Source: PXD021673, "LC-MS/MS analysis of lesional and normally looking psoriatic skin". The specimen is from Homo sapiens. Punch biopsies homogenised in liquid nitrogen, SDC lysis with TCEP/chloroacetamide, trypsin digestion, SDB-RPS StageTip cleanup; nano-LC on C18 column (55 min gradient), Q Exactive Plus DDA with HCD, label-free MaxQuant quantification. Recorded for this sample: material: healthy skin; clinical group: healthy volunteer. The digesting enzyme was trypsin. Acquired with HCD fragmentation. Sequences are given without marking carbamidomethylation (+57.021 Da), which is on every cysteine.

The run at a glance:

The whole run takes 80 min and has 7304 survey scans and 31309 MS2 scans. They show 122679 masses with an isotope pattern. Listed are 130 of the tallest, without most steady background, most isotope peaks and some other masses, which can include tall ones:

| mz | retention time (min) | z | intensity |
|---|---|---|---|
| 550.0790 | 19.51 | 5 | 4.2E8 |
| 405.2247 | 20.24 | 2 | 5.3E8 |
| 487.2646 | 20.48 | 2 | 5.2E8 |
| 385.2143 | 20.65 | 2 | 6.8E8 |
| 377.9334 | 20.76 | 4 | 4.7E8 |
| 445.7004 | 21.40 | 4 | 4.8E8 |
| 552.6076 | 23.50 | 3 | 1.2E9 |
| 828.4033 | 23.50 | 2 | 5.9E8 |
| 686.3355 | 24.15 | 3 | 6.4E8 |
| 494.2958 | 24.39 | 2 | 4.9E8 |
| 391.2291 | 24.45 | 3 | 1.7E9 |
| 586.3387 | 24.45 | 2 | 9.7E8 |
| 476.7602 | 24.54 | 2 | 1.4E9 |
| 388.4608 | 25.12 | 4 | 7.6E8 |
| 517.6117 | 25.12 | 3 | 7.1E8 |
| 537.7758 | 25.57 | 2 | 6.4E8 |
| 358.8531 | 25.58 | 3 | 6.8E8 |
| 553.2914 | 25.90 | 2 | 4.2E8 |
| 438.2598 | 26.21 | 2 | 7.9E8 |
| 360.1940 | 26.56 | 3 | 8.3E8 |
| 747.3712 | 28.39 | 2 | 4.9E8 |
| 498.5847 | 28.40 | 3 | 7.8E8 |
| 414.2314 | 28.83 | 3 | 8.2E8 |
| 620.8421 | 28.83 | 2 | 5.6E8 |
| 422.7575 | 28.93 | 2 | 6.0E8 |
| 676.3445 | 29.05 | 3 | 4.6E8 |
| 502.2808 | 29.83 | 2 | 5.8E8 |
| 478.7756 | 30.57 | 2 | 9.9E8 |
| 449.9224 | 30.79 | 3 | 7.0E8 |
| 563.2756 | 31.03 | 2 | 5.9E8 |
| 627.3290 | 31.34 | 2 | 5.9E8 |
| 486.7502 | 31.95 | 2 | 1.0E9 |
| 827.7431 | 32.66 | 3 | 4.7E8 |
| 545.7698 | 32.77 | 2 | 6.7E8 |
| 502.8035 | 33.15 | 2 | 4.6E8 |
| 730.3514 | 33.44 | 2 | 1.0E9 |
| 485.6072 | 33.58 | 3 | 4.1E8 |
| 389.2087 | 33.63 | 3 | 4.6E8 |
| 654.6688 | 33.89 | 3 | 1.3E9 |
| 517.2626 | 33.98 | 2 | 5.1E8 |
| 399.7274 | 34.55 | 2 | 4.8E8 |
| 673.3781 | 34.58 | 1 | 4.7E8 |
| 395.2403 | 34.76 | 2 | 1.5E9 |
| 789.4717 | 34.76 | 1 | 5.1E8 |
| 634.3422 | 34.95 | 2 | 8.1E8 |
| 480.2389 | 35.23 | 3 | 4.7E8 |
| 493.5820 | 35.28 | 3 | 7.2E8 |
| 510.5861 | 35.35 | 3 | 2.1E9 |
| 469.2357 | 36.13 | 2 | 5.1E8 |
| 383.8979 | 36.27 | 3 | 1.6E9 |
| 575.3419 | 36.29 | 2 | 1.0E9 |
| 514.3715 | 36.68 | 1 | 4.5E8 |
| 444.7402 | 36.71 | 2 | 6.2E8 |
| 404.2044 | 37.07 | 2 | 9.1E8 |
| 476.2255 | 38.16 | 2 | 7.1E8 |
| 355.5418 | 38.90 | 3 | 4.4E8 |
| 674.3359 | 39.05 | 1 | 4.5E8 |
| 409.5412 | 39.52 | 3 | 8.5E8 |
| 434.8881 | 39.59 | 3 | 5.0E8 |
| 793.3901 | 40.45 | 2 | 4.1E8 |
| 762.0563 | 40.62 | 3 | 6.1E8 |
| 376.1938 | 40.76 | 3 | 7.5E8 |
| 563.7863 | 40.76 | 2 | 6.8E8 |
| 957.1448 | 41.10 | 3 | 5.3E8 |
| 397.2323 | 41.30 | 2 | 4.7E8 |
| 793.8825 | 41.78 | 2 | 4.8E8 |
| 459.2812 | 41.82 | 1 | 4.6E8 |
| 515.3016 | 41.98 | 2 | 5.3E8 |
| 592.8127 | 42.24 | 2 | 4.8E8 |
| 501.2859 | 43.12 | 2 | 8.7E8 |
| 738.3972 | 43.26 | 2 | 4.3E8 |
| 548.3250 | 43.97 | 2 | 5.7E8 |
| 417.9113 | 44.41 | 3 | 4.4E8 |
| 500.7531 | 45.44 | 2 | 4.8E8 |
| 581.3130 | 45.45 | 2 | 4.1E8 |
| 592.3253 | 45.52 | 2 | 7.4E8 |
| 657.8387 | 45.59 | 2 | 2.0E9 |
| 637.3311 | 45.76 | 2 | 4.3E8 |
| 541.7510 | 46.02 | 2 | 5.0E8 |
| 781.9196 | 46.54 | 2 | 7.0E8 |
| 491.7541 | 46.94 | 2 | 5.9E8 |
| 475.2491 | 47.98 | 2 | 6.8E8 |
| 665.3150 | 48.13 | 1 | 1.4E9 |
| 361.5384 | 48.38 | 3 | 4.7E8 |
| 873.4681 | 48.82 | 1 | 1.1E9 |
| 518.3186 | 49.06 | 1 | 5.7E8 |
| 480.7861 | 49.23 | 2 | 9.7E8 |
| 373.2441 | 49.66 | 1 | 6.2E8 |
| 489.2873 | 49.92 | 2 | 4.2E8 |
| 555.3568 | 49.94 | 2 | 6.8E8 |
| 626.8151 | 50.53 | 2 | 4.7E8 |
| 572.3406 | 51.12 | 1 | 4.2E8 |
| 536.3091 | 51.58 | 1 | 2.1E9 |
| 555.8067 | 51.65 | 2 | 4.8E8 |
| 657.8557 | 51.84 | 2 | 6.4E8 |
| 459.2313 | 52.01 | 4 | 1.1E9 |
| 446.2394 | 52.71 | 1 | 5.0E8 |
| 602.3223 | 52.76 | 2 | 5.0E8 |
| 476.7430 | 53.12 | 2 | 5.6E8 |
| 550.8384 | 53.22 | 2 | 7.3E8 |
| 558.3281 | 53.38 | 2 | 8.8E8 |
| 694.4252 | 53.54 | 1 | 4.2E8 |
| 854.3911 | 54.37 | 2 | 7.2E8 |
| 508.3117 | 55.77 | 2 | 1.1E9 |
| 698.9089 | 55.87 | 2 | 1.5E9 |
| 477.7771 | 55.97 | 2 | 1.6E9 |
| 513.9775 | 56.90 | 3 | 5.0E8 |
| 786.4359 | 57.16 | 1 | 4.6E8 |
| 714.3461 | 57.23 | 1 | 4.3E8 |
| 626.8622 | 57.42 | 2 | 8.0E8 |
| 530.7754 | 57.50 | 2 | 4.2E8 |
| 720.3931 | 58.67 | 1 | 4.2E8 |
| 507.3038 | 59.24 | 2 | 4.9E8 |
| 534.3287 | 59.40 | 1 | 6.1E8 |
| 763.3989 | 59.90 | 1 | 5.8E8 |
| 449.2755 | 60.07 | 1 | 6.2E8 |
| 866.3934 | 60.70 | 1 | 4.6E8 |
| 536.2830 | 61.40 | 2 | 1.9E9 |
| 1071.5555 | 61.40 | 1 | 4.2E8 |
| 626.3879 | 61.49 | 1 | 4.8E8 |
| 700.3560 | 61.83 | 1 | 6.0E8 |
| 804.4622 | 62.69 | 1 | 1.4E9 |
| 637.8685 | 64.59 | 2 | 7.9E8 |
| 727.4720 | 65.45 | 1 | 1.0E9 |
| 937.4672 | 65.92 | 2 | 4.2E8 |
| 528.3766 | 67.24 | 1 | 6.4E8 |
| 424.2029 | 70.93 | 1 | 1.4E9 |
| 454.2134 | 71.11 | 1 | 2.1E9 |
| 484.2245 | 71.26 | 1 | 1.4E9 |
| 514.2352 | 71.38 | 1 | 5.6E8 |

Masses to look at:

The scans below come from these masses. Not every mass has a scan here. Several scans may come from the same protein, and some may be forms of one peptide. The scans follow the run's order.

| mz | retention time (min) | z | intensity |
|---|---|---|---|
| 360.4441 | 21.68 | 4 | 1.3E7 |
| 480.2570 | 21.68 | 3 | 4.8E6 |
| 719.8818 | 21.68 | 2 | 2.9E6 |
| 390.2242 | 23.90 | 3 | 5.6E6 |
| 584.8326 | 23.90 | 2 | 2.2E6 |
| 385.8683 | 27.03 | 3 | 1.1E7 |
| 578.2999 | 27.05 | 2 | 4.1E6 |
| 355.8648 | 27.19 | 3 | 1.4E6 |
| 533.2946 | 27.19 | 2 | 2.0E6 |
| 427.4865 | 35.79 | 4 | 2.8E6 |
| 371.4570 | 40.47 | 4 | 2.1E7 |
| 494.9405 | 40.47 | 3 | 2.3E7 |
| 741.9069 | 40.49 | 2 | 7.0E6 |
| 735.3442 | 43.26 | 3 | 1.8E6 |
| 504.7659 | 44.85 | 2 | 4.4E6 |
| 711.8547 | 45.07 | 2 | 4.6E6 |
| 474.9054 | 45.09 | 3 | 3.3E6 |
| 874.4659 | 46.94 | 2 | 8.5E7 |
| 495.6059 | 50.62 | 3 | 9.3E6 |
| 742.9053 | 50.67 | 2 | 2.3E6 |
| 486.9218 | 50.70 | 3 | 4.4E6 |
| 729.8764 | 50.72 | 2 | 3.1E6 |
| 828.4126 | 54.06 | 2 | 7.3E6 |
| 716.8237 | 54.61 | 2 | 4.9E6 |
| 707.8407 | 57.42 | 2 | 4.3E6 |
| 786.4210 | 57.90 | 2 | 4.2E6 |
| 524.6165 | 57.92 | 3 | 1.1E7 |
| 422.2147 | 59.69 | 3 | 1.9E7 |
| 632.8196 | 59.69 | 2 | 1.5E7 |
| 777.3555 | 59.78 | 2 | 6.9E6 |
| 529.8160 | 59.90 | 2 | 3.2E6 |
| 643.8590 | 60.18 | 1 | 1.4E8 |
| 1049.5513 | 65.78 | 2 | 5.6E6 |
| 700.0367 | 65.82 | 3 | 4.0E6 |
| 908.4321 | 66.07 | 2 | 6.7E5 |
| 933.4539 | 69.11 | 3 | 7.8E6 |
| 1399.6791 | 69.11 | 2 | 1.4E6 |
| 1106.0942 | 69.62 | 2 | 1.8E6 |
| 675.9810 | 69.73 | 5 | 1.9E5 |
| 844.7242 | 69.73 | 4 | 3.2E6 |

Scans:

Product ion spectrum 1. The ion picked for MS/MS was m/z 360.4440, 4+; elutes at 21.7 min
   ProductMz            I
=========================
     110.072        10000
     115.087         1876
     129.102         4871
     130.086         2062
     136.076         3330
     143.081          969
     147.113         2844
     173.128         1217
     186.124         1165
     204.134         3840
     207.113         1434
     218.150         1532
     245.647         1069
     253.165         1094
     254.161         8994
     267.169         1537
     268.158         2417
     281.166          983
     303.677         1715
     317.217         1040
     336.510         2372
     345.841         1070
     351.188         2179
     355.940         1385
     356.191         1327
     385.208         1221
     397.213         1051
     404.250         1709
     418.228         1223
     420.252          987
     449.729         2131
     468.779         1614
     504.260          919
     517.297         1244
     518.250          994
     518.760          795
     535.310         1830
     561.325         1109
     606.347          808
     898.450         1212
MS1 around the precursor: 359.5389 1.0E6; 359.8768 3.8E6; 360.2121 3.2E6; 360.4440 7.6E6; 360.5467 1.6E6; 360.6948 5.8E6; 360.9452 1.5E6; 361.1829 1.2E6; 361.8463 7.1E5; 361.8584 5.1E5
Fragment annotation: y1 +K 147.113; y2 +G 204.134; y3 +L 317.217; y4 +S 404.250; b4 535.310; b4++ 268.158; b5 +A 606.347; b5++ 303.677; b6++ +Y 385.208; b7 +E 898.450; b7++ 449.729; b8+++ +H 345.841; y1-H2O 129.102; y1-NH3 130.086; y2-H2O 186.124; b2-NH3 253.165; b4-H2O 517.297; precursor-H2O++++ 355.940; imm. H 110.072; imm. Y 136.076; precursor-H2O++++ isotope 356.191
Suggested sequence: LRQHAYEHSLGK
Est. probability: 0.99
Source protein: Perilipin-3 (PLIN3, O60664)

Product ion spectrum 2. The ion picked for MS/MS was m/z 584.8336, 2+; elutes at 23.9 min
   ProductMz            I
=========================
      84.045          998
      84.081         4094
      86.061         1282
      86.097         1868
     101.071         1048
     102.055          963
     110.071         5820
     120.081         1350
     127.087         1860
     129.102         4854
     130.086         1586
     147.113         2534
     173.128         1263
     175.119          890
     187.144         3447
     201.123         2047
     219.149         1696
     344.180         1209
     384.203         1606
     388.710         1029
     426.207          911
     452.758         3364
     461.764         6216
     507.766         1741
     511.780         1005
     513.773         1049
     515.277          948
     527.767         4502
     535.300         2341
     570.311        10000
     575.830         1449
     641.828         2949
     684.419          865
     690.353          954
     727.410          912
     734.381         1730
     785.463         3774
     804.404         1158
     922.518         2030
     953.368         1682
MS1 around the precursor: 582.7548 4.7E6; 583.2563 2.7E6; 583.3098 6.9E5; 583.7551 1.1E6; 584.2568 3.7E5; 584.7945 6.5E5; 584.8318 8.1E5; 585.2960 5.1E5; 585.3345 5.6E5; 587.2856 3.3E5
Fragment annotation: y1 +K 147.113; y6 684.419; y7 +T 785.463; y8 +H 922.518; y8++ 461.764; y9++ +F 535.300; b3 +VFH 384.203; b9++ 511.780; y1-H2O 129.102; y1-NH3 130.086; y8-H2O++ 452.758; a2 219.149; precursor-H2O++ 575.830; imm. K-NH3 84.081; imm. L/I 86.097; imm. H 110.071; imm. F 120.081
Suggested sequence: VFHTNRGPIK
Est. probability: 0.99
Source protein: GTP-binding nuclear protein Ran (RAN, P62826)

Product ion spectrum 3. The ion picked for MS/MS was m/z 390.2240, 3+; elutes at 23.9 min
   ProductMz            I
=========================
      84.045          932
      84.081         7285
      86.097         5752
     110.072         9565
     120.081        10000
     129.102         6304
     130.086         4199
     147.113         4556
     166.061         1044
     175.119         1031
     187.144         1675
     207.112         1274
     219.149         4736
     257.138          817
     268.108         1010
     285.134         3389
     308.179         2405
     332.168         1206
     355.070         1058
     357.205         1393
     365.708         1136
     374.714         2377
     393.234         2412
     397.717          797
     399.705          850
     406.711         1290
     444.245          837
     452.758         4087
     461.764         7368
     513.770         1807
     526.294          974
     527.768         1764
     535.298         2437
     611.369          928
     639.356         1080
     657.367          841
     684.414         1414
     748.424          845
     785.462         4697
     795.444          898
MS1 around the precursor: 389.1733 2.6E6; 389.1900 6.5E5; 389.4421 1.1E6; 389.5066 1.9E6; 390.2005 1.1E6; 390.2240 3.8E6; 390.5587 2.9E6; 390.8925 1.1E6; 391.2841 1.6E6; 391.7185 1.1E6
Same neutral mass as scan 2, in a different charge state and at about the same time. Recurring here: that scan's y1, y6, y7, y8++ and y9++.
Fragment annotation: y1 +K 147.113; y6 684.414; y7 +T 785.462; y7++ 393.234; y8++ +H 461.764; y8+++ 308.179; y9++ +F 535.298; b7++ 406.711; y1-H2O 129.102; y1-NH3 130.086; y8-H2O++ 452.758; y9-H2O++ 526.294; a2 219.149; internal-FH-CO 257.138; internal-FH 285.134; imm. K-NH3 84.081; imm. L/I 86.097; imm. H 110.072; imm. F 120.081
Suggested sequence: VFHTNRGPIK
Est. probability: 0.99
Source protein: GTP-binding nuclear protein Ran (RAN, P62826)

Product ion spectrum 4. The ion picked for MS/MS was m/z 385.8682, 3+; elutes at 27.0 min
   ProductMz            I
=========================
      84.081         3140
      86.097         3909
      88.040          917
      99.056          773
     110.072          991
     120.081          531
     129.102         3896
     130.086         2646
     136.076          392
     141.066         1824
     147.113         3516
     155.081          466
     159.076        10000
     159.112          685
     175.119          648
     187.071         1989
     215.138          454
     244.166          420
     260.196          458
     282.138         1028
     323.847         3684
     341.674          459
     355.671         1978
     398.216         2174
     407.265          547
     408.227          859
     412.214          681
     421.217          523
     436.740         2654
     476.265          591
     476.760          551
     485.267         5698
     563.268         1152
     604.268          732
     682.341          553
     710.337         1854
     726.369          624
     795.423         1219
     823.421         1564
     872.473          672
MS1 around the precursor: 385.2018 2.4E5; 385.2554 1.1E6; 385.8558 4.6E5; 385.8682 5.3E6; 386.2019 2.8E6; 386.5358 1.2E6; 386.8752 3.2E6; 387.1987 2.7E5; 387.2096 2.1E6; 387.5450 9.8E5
Fragment annotation: y1 +K 147.113; y2 +I 260.196; y3 +F 407.265; y6++ +HRD 408.227; y7 +G 872.473; y7++ 436.740; y8++ +P 485.267; y8+++ 323.847; b2 +DA 187.071; y1-H2O 129.102; y1-NH3 130.086; y8-H2O++ 476.265; a1 88.040; a2 159.076; internal-PG 155.081; internal-PGHRD 563.268; internal-PGHRDF 710.337; imm. K-NH3 84.081; imm. L/I 86.097; imm. H 110.072; imm. F 120.081
Suggested sequence: DAPGHRDFIK
Est. probability: 0.99
Source protein: Elongation factor 1-alpha 1 (EEF1A1, P68104) (or a close relative)

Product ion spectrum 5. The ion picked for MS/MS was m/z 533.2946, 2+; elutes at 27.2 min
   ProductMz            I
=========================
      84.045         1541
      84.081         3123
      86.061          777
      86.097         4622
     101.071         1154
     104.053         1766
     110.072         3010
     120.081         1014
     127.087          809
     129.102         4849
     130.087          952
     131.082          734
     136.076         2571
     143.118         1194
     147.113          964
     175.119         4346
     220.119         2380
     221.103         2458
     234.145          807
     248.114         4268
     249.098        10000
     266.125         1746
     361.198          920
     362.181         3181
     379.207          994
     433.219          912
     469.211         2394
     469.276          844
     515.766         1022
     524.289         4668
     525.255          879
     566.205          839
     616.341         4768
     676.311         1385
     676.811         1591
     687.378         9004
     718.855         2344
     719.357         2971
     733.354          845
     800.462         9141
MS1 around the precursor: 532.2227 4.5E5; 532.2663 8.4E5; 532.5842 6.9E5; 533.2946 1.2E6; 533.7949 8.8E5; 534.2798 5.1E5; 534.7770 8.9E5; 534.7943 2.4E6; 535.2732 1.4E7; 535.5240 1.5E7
Fragment annotation: y1 +R 175.119; y6 616.341; y7 +A 687.378; y8 +L 800.462; b2 +QH 266.125; b3 +L 379.207; b2-H2O 248.114; b2-NH3 249.098; b3-H2O 361.198; b3-NH3 362.181; b4-NH3 433.219; a1 101.071; precursor-H2O++ 524.289; imm. E-H2O 84.045; imm. L/I 86.097; imm. H 110.072
Suggested sequence: QHLAGAIAER
Est. probability: 0.85
Source protein: Laminin subunit beta-2 (LAMB2, P55268)

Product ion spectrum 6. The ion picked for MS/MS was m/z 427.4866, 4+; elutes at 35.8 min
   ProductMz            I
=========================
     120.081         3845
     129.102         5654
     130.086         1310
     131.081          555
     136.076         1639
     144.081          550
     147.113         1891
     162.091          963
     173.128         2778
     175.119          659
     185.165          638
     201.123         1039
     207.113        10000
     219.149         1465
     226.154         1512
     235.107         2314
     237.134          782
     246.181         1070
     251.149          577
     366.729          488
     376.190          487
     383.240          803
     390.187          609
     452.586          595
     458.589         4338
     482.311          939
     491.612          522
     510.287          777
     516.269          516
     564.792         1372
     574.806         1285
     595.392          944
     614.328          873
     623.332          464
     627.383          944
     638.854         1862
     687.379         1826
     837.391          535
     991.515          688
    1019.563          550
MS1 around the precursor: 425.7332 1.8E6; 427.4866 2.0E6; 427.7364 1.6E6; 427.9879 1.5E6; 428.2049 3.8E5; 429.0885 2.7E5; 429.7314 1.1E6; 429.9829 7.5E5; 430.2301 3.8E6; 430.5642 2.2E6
Fragment annotation: y1 +K 147.113; y2 +V 246.181; y3 +H 383.240; y4 +V 482.311; y5 +L 595.392; y6++ +H 366.729; y9 +TGE 1019.563; y9++ 510.287; y10++ +E 574.806; y11++ +K 638.854; y12++ +P 687.379; y12+++ 458.589; y13+++ +V 491.612; b2 +SF 235.107; y1-H2O 129.102; y1-NH3 130.086; a2 207.113; internal-PK 226.154; internal-VH 237.134; internal-HL 251.149; imm. F 120.081
Suggested sequence: SFVPKETGEHLVHVK
Est. probability: 0.99
Source protein: Filamin-A (FLNA, P21333)

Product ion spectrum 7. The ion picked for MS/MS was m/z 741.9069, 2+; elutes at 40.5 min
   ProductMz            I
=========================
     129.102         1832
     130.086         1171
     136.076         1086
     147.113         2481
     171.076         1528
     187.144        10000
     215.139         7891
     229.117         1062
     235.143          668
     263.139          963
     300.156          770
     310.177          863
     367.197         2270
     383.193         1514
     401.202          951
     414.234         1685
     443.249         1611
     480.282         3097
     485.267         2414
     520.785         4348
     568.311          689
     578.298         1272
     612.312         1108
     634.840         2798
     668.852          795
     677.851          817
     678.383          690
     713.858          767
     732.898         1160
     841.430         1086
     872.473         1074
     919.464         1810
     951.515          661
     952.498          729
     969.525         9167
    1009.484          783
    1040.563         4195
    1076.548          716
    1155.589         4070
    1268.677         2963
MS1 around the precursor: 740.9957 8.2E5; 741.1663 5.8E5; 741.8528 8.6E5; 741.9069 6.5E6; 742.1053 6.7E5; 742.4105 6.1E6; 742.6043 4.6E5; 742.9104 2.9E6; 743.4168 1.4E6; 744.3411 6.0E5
Compared with scan 4, this peptide measures about 327.22 Da heavier. Recurring here: that scan's y1, y7 and y8++.
Fragment annotation: y1 +K 147.113; y7 872.473; y8 +P 969.525; y8++ 485.267; y9 +A 1040.563; y9++ 520.785; y10 +D 1155.589; y10++ 578.298; y11 +I 1268.677; y11++ 634.840; b2 +TI 215.139; b4 +ID 443.249; b10 1076.548; b11++ +F 612.312; b12++ +I 668.852; y1-H2O 129.102; y1-NH3 130.086; y8-H2O 951.515; y8-NH3 952.498; a2 187.144; precursor-H2O++ 732.898; internal-ID 229.117; internal-IDA 300.156
Suggested sequence: TIIDAPGHRDFIK
Est. probability: 0.99
Source protein: Elongation factor 1-alpha 1 (EEF1A1, P68104) (or a close relative)

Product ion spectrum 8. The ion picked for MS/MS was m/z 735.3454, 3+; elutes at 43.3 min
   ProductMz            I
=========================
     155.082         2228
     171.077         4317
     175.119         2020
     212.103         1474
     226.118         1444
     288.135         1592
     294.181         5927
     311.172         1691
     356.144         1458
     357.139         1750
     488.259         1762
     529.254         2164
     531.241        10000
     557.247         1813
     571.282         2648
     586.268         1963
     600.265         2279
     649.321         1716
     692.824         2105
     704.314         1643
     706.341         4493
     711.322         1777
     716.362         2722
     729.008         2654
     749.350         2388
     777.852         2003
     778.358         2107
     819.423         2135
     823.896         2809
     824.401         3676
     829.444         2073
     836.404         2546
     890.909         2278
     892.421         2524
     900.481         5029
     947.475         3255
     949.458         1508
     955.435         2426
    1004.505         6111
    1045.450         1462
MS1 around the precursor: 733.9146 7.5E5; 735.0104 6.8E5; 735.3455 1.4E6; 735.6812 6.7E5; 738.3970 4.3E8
Fragment annotation: none
Suggested sequence: no confident match

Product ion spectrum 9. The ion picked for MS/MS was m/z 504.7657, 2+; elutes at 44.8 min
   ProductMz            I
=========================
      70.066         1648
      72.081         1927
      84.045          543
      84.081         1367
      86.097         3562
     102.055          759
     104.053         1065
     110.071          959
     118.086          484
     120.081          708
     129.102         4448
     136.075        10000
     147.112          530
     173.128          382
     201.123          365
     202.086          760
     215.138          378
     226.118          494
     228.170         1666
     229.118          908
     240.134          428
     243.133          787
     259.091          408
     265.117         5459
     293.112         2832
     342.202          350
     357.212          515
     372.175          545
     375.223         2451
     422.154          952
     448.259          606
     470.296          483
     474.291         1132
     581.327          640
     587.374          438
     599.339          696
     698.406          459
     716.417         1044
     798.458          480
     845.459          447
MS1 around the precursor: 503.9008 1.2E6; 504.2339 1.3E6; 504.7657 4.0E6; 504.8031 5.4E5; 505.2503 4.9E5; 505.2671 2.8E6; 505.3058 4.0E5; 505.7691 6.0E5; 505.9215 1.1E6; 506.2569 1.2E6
Fragment annotation: y1 +V 118.086; y3 +KE 375.223; y4 +V 474.291; y5 +I 587.374; y6 +E 716.417; y7 +E 845.459; b2 +YE 293.112; b3 +E 422.154; y2-H2O 229.118; y3-H2O 357.212; y6-H2O 698.406; a2 265.117; internal-EI-CO 215.138; internal-VK 228.170; internal-EI 243.133; internal-EE 259.091; internal-EIV 342.202; internal-EEI 372.175; internal-EIVK 470.296; imm. V 72.081; imm. E-H2O 84.045; imm. K-NH3 84.081; imm. L/I 86.097; imm. E 102.055; imm. Y 136.075
Suggested sequence: YEEIVKEV
Est. probability: 0.99
Source protein: Elongation factor 1-alpha 1 (EEF1A1, P68104) (or a close relative)

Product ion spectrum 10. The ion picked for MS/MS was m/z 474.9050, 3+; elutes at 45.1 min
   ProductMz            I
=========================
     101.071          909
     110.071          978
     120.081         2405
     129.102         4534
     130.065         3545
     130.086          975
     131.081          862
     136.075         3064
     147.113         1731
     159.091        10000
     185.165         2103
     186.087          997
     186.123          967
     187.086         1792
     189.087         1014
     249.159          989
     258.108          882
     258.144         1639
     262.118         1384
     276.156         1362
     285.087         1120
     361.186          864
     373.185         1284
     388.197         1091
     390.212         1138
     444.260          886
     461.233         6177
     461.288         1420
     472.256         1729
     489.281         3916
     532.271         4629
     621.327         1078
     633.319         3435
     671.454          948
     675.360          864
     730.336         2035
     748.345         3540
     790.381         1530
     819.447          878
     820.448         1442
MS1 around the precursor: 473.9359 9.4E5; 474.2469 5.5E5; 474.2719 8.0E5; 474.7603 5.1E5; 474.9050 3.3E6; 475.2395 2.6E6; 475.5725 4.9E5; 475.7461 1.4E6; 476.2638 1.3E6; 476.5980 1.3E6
Fragment annotation: y1 +K 147.113; y2 +E 276.156; y4 +GQ 461.233; y5 +A 532.271; y6 +T 633.319; y7 +D 748.345; b3 +KFN 390.212; b4 +V 489.281; b5 +W 675.360; b6 +D 790.381; y1-H2O 129.102; y1-NH3 130.086; y2-H2O 258.144; y7-H2O 730.336; b3-NH3 373.185; b4-NH3 472.256; a4 461.288; internal-GQ 186.087; internal-QE 258.108; internal-FN 262.118; internal-FNV 361.186; imm. Q 101.071; imm. F 120.081; imm. W 159.091
Suggested sequence: KFNVWDTAGQEK
Est. probability: 0.99
Source protein: GTP-binding nuclear protein Ran (RAN, P62826)

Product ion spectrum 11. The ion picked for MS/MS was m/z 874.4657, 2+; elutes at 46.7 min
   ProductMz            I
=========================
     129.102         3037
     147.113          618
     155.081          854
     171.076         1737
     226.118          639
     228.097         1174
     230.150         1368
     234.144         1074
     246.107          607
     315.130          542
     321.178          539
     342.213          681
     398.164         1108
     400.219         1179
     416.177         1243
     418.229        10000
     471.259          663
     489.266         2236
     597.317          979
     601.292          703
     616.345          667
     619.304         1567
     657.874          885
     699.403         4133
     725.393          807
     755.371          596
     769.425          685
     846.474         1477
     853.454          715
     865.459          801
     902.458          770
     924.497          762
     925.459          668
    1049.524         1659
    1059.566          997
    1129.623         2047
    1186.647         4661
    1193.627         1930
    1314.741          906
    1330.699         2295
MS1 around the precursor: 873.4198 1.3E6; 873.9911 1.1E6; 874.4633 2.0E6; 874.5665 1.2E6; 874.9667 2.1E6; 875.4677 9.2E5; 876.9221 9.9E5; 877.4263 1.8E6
Fragment annotation: none
Suggested sequence: unknown

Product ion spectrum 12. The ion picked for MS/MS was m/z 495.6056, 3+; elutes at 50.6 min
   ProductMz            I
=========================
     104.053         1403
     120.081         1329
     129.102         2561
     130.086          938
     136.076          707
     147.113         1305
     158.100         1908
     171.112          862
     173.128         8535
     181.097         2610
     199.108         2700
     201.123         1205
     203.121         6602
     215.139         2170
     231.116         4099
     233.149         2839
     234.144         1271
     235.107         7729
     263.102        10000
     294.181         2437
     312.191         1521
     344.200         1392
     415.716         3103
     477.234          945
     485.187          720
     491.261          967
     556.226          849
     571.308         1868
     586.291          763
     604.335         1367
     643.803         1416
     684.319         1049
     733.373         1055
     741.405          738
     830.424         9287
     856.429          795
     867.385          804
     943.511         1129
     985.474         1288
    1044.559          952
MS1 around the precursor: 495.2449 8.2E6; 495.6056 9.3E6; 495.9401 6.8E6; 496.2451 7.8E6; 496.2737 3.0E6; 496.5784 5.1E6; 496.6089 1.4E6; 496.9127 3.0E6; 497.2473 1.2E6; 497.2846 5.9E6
Fragment annotation: y1 +K 147.113; y5 604.335; y6 +E 733.373; y7 +P 830.424; y7++ 415.716; y8 +I 943.511; y9 +T 1044.559; y10++ +P 571.308; b2 +MV 231.116; b3 +L 344.200; y1-H2O 129.102; y1-NH3 130.086; a2 203.121; internal-LPT-H2O 294.181; internal-LPT 312.191; internal-PEEE 485.187; internal-PEEEA 556.226; internal-PEEEAK 684.319; imm. M 104.053
Suggested sequence: MVLPTIPEEEAKK
Est. probability: 0.99
Source protein: Peroxiredoxin-6 (PRDX6, P30041)

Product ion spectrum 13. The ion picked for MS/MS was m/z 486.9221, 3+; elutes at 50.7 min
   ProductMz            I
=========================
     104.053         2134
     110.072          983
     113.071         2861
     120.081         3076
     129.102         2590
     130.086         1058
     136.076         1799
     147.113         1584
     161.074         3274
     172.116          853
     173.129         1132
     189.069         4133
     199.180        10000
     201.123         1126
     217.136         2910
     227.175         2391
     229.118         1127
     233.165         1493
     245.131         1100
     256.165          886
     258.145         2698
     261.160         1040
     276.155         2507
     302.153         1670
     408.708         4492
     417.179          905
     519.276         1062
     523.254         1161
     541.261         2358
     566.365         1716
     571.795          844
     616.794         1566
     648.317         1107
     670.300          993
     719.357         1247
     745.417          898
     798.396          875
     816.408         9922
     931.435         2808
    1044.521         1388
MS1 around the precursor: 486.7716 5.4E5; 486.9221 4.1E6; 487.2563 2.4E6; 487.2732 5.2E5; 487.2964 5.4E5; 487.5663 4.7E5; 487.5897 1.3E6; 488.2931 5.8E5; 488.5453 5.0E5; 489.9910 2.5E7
Fragment annotation: y1 +K 147.113; y2 +E 276.155; y4 +KD 519.276; y5 +E 648.317; y6 +A 719.357; y7 +P 816.408; y7++ 408.708; y8 +D 931.435; y9 +L 1044.521; y11++ +GM 616.794; b2 +LL 227.175; y1-H2O 129.102; y1-NH3 130.086; y2-H2O 258.145; y7-H2O 798.396; a2 199.180; internal-GM-CO 161.074; internal-GM 189.069; internal-LD-CO 201.123; internal-ML-CO 217.136; internal-LD 229.118; internal-ML 245.131; internal-LGM 302.153; internal-GMLD 417.179; internal-PAEKD 541.261; internal-PAEKDE 670.300; imm. M 104.053
Suggested sequence: LLGMLDPAEKDEK
Est. probability: 0.99
Source protein: Peroxiredoxin-6 (PRDX6, P30041)

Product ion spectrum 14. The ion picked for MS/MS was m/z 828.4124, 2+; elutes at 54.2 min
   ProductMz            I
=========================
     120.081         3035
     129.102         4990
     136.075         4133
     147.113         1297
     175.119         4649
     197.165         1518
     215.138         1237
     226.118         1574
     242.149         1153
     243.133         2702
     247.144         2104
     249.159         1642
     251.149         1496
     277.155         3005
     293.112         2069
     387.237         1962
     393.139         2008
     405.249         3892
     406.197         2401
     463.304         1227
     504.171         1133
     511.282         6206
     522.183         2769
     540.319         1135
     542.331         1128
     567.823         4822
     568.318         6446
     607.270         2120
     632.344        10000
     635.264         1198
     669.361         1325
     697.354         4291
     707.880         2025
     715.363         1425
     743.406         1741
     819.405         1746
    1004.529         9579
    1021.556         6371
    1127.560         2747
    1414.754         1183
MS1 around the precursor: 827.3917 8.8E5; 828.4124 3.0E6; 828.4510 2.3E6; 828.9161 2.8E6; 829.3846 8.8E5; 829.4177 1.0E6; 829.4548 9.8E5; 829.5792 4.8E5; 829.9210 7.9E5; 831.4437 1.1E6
Fragment annotation: y1 +R 175.119; y8 1021.556; y8++ 511.282; y9++ +I 567.823; y10++ +E 632.344; b4 393.139; b5 +E 522.183; b6 +I 635.264; y8-NH3 1004.529; b5-H2O 504.171; a6 607.270; precursor-H2O++ 819.405; internal-EI-CO 215.138; internal-EI 243.133; imm. F 120.081; imm. Y 136.075
Suggested sequence: YGGDEIPFSPYRVR
Est. probability: 0.90
Source protein: Filamin-A (FLNA, P21333)

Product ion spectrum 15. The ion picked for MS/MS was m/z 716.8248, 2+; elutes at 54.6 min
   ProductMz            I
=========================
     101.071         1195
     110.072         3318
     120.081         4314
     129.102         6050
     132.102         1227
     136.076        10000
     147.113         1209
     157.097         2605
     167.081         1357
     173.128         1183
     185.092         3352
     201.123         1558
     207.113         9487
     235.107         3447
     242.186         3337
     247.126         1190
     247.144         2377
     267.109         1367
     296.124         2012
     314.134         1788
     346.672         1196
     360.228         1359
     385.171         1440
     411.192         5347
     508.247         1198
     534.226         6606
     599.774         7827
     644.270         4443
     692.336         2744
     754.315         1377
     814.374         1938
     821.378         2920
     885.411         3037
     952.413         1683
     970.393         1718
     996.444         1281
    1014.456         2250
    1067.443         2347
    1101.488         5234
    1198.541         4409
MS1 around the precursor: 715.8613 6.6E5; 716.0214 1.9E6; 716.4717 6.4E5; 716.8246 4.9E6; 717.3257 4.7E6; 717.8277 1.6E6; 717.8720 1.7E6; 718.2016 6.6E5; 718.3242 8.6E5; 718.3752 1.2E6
Fragment annotation: y1 +I 132.102; y2 +D 247.126; y5 +HEM 644.270; y7 +GL 814.374; y8 +A 885.411; y9 +E 1014.456; y10 +S 1101.488; y11 +P 1198.541; y11++ 599.774; b2 +YA 235.107; y9-H2O 996.444; a2 207.113; internal-PS-CO 157.097; internal-PS-H2O 167.081; internal-PS 185.092; internal-HE 267.109; internal-PSE-H2O 296.124; internal-PSE 314.134; internal-APSE 385.171; imm. H 110.072; imm. Y 136.076
Suggested sequence: YAPSEAGLHEMDI
Est. probability: 0.99
Source protein: Filamin-A (FLNA, P21333)

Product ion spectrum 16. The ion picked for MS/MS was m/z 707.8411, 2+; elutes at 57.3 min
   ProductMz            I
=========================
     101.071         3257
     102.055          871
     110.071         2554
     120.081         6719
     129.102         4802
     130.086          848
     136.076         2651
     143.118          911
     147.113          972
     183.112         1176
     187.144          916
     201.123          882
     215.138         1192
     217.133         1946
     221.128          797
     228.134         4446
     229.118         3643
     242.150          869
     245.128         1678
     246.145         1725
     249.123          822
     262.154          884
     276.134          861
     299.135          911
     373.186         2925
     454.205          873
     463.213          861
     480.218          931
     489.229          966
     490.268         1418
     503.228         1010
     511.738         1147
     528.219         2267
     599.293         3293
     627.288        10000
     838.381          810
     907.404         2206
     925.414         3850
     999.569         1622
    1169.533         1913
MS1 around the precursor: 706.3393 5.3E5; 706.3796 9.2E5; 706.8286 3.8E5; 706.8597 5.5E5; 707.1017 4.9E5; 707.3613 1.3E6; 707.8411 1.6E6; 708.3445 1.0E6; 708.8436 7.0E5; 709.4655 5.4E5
Fragment annotation: y2 +QV 246.145; y4 +PF 490.268; b5 528.219; b6 +V 627.288; b8 +PN 838.381; b9 +S 925.414; b9++ 463.213; b10++ +P 511.738; b11 +F 1169.533; y2-H2O 228.134; y2-NH3 229.118; b9-H2O 907.404; b9-H2O++ 454.205; b10-NH3++ 503.228; a6 599.293; internal-PF-CO 217.133; internal-PF 245.128; internal-FQ 276.134; internal-PNS 299.135; internal-PFQ 373.186; imm. Q 101.071; imm. E 102.055; imm. H 110.071; imm. F 120.081
Suggested sequence: FGGEHVPNSPFQV
Est. probability: 0.99
Source protein: Filamin-A (FLNA, P21333)

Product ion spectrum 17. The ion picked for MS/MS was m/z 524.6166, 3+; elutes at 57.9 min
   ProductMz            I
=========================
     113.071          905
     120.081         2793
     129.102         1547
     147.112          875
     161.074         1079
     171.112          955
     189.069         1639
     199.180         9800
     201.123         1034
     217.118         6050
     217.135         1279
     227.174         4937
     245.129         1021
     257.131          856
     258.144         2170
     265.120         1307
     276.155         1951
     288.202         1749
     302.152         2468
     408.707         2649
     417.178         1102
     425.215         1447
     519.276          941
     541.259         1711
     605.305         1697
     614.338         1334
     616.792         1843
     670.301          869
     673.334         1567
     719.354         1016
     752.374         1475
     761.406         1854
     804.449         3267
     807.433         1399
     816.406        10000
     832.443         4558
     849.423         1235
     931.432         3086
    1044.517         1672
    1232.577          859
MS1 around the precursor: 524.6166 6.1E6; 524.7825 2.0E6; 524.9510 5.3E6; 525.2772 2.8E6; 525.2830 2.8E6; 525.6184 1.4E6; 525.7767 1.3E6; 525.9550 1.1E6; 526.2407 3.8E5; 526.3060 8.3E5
Relative to scan 13, the neutral mass is about 113.08 Da heavier. The peaks in common include scan 13's y2, y4, y6, y7, y7++, y8, y9 and y11++.
Fragment annotation: y1 +K 147.112; y2 +E 276.155; y4 +KD 519.276; y6 +AE 719.354; y7 +P 816.406; y7++ 408.707; y8 +D 931.432; y9 +L 1044.517; y11 +GM 1232.577; y11++ 616.792; y12++ +L 673.334; b2 +IL 227.174; y1-H2O 129.102; y2-H2O 258.144; a2 199.180; internal-GM-CO 161.074; internal-LG 171.112; internal-GM 189.069; internal-ML-CO 217.135; internal-ML 245.129; internal-LGM 302.152; internal-GMLD 417.178; internal-PAEKD 541.259; internal-PAEKDE 670.301
Suggested sequence: ILLGMLDPAEKDEK
Est. probability: 0.99
Source protein: Peroxiredoxin-6 (PRDX6, P30041)

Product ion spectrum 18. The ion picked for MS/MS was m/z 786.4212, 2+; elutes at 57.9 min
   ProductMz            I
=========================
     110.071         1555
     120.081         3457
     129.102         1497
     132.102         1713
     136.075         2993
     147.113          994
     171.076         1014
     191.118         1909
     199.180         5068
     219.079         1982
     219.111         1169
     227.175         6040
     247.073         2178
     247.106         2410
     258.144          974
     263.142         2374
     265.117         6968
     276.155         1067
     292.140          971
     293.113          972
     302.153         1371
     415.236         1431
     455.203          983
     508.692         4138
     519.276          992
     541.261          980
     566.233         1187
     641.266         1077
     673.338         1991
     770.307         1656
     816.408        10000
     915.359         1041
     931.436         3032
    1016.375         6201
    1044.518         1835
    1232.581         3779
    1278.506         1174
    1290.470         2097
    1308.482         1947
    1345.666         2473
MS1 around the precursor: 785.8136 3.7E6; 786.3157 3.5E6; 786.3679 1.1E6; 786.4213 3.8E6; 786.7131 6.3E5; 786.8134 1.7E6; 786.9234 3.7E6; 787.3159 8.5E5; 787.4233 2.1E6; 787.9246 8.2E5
Same neutral mass as scan 17, at another charge and at about the same time. The peaks in common include scan 17's y1, y2, y4, y7, y8, y9, y11 and y12++.
Fragment annotation: y1 +K 147.113; y2 +E 276.155; y4 +KD 519.276; y7 +PAE 816.408; y8 +D 931.436; y9 +L 1044.518; y11 +GM 1232.581; y12 +L 1345.666; y12++ 673.338; b2 +IL 227.175; y1-H2O 129.102; y2-H2O 258.144; a2 199.180; internal-LGM 302.153; internal-LLGM 415.236; internal-PAEKD 541.261
Suggested sequence: ILLGMLDPAEKDEK
Est. probability: 0.99
Source protein: Peroxiredoxin-6 (PRDX6, P30041)

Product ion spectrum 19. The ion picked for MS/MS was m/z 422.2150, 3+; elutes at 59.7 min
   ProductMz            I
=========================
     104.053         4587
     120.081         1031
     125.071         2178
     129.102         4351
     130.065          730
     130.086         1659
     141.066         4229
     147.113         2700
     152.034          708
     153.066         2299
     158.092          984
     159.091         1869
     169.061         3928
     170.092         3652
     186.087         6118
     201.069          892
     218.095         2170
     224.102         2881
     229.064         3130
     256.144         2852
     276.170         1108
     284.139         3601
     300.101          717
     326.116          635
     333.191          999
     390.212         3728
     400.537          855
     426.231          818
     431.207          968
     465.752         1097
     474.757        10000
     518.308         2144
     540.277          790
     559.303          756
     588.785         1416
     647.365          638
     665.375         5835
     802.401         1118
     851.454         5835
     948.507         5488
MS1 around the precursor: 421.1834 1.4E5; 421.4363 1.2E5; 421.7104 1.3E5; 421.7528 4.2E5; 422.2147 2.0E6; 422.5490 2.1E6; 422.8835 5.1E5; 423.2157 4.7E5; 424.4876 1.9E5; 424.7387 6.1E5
Fragment annotation: y1 +K 147.113; y2 +W 333.191; y3 +G 390.212; y4 +K 518.308; y5 +F 665.375; y6 +W 851.454; y6++ 426.231; y7 +P 948.507; y7++ 474.757; y8++ +M 540.277; b2 +AN 186.087; y1-H2O 129.102; y1-NH3 130.086; y9-NH3++ 588.785; b2-NH3 169.061; b3-NH3 300.101; a2 158.092; internal-PW-CO 256.144; internal-FK 276.170; internal-PW 284.139; internal-PWF 431.207; internal-PWFK 559.303; internal-PWFKGW 802.401; imm. M 104.053; imm. F 120.081; imm. W 159.091
Suggested sequence: ANMPWFKGWK
Est. probability: 0.99
Source protein: Elongation factor 1-alpha 1 (EEF1A1, P68104) (or a close relative)

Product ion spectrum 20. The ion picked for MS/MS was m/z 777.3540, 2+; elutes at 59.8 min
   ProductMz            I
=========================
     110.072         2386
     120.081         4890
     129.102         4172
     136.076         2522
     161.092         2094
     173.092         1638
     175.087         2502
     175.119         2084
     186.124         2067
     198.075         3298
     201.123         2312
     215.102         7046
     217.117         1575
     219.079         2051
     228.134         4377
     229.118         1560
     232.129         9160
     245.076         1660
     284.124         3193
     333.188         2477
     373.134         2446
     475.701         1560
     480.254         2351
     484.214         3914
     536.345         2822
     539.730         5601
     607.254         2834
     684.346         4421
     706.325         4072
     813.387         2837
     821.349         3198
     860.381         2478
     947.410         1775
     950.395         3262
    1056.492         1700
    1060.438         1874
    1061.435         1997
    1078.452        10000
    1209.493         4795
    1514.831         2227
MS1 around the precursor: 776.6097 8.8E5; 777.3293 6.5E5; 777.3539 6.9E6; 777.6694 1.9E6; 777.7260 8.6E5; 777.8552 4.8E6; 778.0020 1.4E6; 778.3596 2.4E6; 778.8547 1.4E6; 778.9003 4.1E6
Fragment annotation: y2 +NV 232.129; b2 +MS 219.079; b5 +MKE 607.254; b6 +V 706.325; b7 +D 821.349; b8 +E 950.395; b8++ 475.701; b9 +Q 1078.452; b9++ 539.730; b10 +M 1209.493; y2-NH3 215.102; b9-H2O 1060.438; b9-NH3 1061.435; internal-EV-CO 201.123; internal-LN 228.134; internal-EV 229.118; internal-DE 245.076; internal-DEQ 373.134
Suggested sequence: MSMKEVDEQMLNV
Est. probability: 0.99
Source protein: Tubulin beta chain (TUBB, P07437) (or a close relative)

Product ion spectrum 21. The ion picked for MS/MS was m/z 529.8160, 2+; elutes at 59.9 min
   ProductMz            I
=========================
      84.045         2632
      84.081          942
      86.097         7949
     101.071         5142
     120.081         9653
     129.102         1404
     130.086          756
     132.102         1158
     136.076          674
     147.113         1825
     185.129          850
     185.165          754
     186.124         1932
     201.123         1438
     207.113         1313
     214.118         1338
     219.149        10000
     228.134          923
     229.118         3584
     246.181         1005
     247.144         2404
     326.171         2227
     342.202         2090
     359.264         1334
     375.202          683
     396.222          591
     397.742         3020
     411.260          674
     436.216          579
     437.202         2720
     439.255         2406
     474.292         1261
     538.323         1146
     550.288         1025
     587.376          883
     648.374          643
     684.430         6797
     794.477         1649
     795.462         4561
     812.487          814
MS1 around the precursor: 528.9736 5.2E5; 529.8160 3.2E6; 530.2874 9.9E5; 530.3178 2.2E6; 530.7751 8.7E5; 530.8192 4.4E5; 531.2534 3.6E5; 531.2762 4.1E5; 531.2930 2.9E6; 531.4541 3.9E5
Fragment annotation: y1 +K 147.113; y2 +V 246.181; y3 +L 359.264; y4 +D 474.292; y5 +L 587.376; y6 +P 684.430; y7 +Q 812.487; b2 +FV 247.144; b3 +Q 375.202; y1-H2O 129.102; y1-NH3 130.086; y7-H2O 794.477; y7-NH3 795.462; y7-H2O++ 397.742; a2 219.149; internal-LD-CO 201.123; internal-VQ 228.134; internal-LD 229.118; internal-PLD 326.171; internal-LDL 342.202; internal-PLDL 439.255; internal-PLDLV 538.323; imm. Q-NH3 84.045; imm. K-NH3 84.081; imm. L/I 86.097; imm. Q 101.071; imm. F 120.081
Suggested sequence: FVQPLDLVK
Est. probability: 0.99
Source protein: Mitochondrial 2-oxoglutarate/malate carrier protein (SLC25A11, Q02978)

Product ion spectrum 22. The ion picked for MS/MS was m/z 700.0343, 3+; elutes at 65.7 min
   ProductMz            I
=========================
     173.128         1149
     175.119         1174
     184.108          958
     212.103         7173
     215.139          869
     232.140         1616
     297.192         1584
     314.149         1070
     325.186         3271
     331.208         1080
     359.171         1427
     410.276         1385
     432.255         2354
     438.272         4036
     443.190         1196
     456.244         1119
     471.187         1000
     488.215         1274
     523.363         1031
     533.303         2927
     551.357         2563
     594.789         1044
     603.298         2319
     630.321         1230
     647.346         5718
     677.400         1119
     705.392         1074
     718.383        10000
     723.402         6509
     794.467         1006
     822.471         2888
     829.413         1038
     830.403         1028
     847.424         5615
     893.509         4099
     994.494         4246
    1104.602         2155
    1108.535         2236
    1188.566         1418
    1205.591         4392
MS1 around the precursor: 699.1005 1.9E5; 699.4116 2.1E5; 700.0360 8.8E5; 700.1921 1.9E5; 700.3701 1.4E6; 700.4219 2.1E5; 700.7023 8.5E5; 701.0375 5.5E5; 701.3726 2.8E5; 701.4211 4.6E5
Fragment annotation: y1 +R 175.119; y2 +G 232.140; y3 +V 331.208; y4 +T 432.255; y5 +T 533.303; y6 +N 647.346; y7 +A 718.383; y8 +E 847.424; y9 +F 994.494; y10 +N 1108.535; y11 +P 1205.591; y11++ 603.298; b3 +PGG 212.103; b4 +L 325.186; b5 +L 438.272; b6 +L 551.357; b8 +GD 723.402; b9 +V 822.471; b10 +A 893.509; b12 +PN 1104.602; y6-NH3 630.321; y8-H2O 829.413; y8-NH3 830.403; y11-NH3 1188.566; y11-NH3++ 594.789; b8-H2O 705.392; a3 184.108; a4 297.192; a5 410.276; a6 523.363; internal-PNF 359.171; internal-PNFE 488.215
Suggested sequence: PGGLLLGDVAPNFEANTTVGR
Est. probability: 0.99
Source protein: Peroxiredoxin-6 (PRDX6, P30041)

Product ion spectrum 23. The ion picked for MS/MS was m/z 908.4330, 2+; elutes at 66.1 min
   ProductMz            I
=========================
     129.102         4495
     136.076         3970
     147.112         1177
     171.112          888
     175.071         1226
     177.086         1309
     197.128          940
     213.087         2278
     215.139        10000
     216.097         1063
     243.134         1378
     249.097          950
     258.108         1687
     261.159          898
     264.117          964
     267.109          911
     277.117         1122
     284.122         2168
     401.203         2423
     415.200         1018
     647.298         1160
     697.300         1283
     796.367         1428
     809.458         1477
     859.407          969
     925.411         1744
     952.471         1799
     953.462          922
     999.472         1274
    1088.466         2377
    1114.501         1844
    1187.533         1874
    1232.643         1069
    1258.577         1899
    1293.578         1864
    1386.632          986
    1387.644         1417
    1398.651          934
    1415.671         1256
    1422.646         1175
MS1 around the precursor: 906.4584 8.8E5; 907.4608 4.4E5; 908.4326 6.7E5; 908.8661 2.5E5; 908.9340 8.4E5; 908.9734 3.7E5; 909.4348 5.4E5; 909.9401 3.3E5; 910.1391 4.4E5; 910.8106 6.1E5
Fragment annotation: y2 +PV 215.139; y12 1387.644; b6 697.300; b7 +V 796.367; b8 +E 925.411; b9 +Y 1088.466; b10 +V 1187.533; b11 +A 1258.577; b12 +Q 1386.632; y2-H2O 197.128; imm. Y 136.076
Suggested sequence: EALDHMVEYVAQNTPV
Est. probability: 0.98
Source protein: Perilipin-3 (PLIN3, O60664)

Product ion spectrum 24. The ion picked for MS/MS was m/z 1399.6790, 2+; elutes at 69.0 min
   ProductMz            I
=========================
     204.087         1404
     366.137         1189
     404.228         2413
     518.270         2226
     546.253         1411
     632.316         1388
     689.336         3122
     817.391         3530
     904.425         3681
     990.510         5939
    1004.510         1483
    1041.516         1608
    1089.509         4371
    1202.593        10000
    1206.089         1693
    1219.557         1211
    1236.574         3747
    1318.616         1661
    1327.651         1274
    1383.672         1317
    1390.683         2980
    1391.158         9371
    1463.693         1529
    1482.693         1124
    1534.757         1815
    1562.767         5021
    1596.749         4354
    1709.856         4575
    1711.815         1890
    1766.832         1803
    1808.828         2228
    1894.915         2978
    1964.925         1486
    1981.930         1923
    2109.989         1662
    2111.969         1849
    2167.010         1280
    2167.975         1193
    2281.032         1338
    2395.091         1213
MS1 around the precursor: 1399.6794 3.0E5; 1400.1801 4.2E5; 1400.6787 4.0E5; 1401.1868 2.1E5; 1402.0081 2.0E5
Fragment annotation: y3 +WAK 404.228; y4 +N 518.270; y5 +N 632.316; y6 +G 689.336; y8 +GA 817.391; y9 +S 904.425; y11 +GQ 1089.509; y12 +F 1236.574; y14 +FV 1482.693; y15 +N 1596.749; y16 +D 1711.815; y17 +P 1808.828; y18 +R 1964.925; y19 +F 2111.969; y24++ 1327.651; b9 990.510; b11 +PD 1202.593; b13 +NF 1463.693; b14 +V 1562.767; b15 +F 1709.856; b16 +G 1766.832; b17 +Q 1894.915; b18 +S 1981.930; b20 +GA 2109.989; b21 +G 2167.010; b23 +NN 2395.091; y12-NH3 1219.557; y13-NH3 1318.616; precursor-H2O++ 1390.683; precursor-NH3++ 1391.158
Suggested sequence: SGPFGQIFRPDNFVFGQSGAGNNWAK
Est. probability: 0.99
Source protein: Tubulin beta chain (TUBB, P07437) (or a close relative)

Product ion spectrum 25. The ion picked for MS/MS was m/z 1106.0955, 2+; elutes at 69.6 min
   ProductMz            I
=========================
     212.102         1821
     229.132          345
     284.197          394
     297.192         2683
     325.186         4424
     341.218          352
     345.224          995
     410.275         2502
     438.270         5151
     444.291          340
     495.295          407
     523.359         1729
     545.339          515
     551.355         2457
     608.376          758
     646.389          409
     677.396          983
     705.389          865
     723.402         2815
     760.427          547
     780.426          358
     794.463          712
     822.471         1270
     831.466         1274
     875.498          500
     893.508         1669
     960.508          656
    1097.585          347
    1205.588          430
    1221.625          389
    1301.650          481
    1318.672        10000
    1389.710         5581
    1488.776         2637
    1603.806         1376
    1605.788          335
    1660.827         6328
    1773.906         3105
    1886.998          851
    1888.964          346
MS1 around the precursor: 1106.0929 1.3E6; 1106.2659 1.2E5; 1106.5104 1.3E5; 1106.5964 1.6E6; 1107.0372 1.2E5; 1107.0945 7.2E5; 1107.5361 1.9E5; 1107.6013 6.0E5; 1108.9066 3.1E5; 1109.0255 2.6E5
Relative to scan 22, this peptide measures about 113.10 Da heavier. Recurring here: that scan's b3, b4, b5, b6, b8, b9 and b10. Shifted by that mass: that scan's y4 to 545.339 (y5 here), y5 to 646.389 (y6 here), y6 to 760.427 (y7 here), y7 to 831.466 (y8 here), y8 to 960.508 (y9 here).
Fragment annotation: y3 +GRI 345.224; y4 +V 444.291; y5 +T 545.339; y6 +T 646.389; y7 +N 760.427; y8 +A 831.466; y9 +E 960.508; y11 +NF 1221.625; y12 +P 1318.672; y13 +A 1389.710; y14 +V 1488.776; y15 +D 1603.806; y16 +G 1660.827; y17 +L 1773.906; y18 +L 1886.998; b3 +PGG 212.102; b4 +L 325.186; b5 +L 438.270; b6 +L 551.355; b7 +G 608.376; b8 +D 723.402; b9 +V 822.471; b10 +A 893.508; y12-NH3 1301.650; b8-H2O 705.389; b10-H2O 875.498; a4 297.192; a5 410.275; a6 523.359; precursor-NH3++ 1097.585; internal-GLL 284.197; internal-GGLL 341.218
Suggested sequence: PGGLLLGDVAPNFEANTTVGRI
Est. probability: 0.99
Source protein: Peroxiredoxin-6 (PRDX6, P30041)

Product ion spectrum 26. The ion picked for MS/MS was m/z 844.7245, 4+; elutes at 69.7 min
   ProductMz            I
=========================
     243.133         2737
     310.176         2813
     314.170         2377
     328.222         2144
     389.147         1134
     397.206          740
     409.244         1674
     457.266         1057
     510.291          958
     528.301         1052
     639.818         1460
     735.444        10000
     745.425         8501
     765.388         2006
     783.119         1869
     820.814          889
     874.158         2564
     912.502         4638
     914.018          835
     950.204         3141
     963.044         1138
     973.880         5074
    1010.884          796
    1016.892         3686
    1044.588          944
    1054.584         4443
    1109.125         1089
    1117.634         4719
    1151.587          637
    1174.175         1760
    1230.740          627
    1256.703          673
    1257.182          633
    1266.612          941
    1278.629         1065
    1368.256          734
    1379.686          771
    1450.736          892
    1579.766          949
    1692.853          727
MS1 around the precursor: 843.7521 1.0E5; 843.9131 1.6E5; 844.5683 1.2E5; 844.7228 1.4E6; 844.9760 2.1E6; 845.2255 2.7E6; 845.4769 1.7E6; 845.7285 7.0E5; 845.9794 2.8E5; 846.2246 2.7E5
Fragment annotation: y2 +YK 310.176; y3 +V 409.244; y12++ 735.444; y19++ 1117.634; y19+++ 745.425; y20++ +L 1174.175; y20+++ 783.119; y21+++ +I 820.814; y22+++ +C 874.158; y23++ +D 1368.256; y23+++ 912.502; y24+++ +L 950.204; y25+++ +A 973.880; y26+++ +E 1016.892; y27+++ +L 1054.584; b3 +TLL 328.222; b4 +E 457.266; b5 +A 528.301; y19-NH3++ 1109.125; b5-H2O 510.291; internal-LE 243.133; internal-LEA 314.170; internal-LDC 389.147
Suggested sequence: TLLEALDCILPPTRPTDKPLRLPLQDVYK
Est. probability: 0.90
Source protein: Elongation factor 1-alpha 1 (EEF1A1, P68104) (or a close relative)

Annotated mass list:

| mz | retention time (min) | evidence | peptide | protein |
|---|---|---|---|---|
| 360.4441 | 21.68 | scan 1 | LRQHAYEHSLGK | PLIN3 |
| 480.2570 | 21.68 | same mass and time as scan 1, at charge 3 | LRQHAYEHSLGK | PLIN3 |
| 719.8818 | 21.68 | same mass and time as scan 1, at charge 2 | LRQHAYEHSLGK | PLIN3 |
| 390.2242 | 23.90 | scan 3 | VFHTNRGPIK | RAN |
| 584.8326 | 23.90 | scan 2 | VFHTNRGPIK | RAN |
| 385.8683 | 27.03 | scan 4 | DAPGHRDFIK | EEF1A1 (or a close relative) |
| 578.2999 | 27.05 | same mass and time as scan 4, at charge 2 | DAPGHRDFIK | EEF1A1 (or a close relative) |
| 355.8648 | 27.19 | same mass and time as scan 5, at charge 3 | QHLAGAIAER | LAMB2 |
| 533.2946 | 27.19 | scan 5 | QHLAGAIAER | LAMB2 |
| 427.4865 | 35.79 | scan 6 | SFVPKETGEHLVHVK | FLNA |
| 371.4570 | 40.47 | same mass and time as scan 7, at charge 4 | TIIDAPGHRDFIK | EEF1A1 (or a close relative) |
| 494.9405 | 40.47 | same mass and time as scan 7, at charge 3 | TIIDAPGHRDFIK | EEF1A1 (or a close relative) |
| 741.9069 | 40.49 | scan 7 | TIIDAPGHRDFIK | EEF1A1 (or a close relative) |
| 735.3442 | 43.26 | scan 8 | unknown | - |
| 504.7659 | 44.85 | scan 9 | YEEIVKEV | EEF1A1 (or a close relative) |
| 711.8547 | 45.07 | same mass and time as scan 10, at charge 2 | KFNVWDTAGQEK | RAN |
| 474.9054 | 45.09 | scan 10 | KFNVWDTAGQEK | RAN |
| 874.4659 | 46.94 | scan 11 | unknown | - |
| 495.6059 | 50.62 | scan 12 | MVLPTIPEEEAKK | PRDX6 |
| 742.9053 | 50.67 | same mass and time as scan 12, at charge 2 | MVLPTIPEEEAKK | PRDX6 |
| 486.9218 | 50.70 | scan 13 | LLGMLDPAEKDEK | PRDX6 |
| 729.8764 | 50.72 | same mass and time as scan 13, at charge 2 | LLGMLDPAEKDEK | PRDX6 |
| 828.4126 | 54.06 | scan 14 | YGGDEIPFSPYRVR | FLNA |
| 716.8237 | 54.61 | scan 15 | YAPSEAGLHEMDI | FLNA |
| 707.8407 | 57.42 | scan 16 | FGGEHVPNSPFQV | FLNA |
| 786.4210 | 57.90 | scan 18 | ILLGMLDPAEKDEK | PRDX6 |
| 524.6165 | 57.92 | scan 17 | ILLGMLDPAEKDEK | PRDX6 |
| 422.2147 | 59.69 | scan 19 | ANMPWFKGWK | EEF1A1 (or a close relative) |
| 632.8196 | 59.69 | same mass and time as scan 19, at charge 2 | ANMPWFKGWK | EEF1A1 (or a close relative) |
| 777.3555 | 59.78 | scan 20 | MSMKEVDEQMLNV | TUBB (or a close relative) |
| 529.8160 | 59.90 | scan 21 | FVQPLDLVK | SLC25A11 |
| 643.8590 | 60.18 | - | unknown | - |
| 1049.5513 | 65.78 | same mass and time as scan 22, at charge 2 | PGGLLLGDVAPNFEANTTVGR | PRDX6 |
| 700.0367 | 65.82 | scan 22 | PGGLLLGDVAPNFEANTTVGR | PRDX6 |
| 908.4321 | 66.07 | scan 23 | EALDHMVEYVAQNTPV | PLIN3 |
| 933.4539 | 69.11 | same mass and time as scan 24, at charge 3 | SGPFGQIFRPDNFVFGQSGAGNNWAK | TUBB (or a close relative) |
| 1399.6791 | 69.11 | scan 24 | SGPFGQIFRPDNFVFGQSGAGNNWAK | TUBB (or a close relative) |
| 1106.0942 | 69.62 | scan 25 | PGGLLLGDVAPNFEANTTVGRI | PRDX6 |
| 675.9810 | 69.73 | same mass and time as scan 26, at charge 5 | TLLEALDCILPPTRPTDKPLRLPLQDVYK | EEF1A1 (or a close relative) |
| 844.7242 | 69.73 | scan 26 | TLLEALDCILPPTRPTDKPLRLPLQDVYK | EEF1A1 (or a close relative) |

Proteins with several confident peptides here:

- Scans 1 and 23: 2 peptides of Perilipin-3 (PLIN3, O60664). These scans cover residues 246-257 and 399-414 of its 434 residues.
- Scans 2, 3 and 10: 2 peptides of GTP-binding nuclear protein Ran (RAN, P62826). These scans cover residues 51-71 of its 216 residues.
- Scans 4, 7, 9, 19 and 26: 5 peptides of Elongation factor 1-alpha 1 (EEF1A1, P68104). These scans cover residues 88-100, 167-174, 206-215 and 227-255 of its 462 residues. Each could also come from a close relative.
- Scans 6, 14, 15 and 16: 4 peptides of Filamin-A (FLNA, P21333). These scans cover residues 1622-1635, 1726-1738, 1832-1844 and 2010-2024 of its 2647 residues.
- Scans 12, 13, 17, 18, 22 and 25: 5 peptides of Peroxiredoxin-6 (PRDX6, P30041). These scans cover residues 2-23, 112-125 and 188-200 of its 224 residues.
- Scans 20 and 24: 2 peptides of Tubulin beta chain (TUBB, P07437). These scans cover residues 78-103 and 321-333 of its 444 residues. Each could also come from a close relative.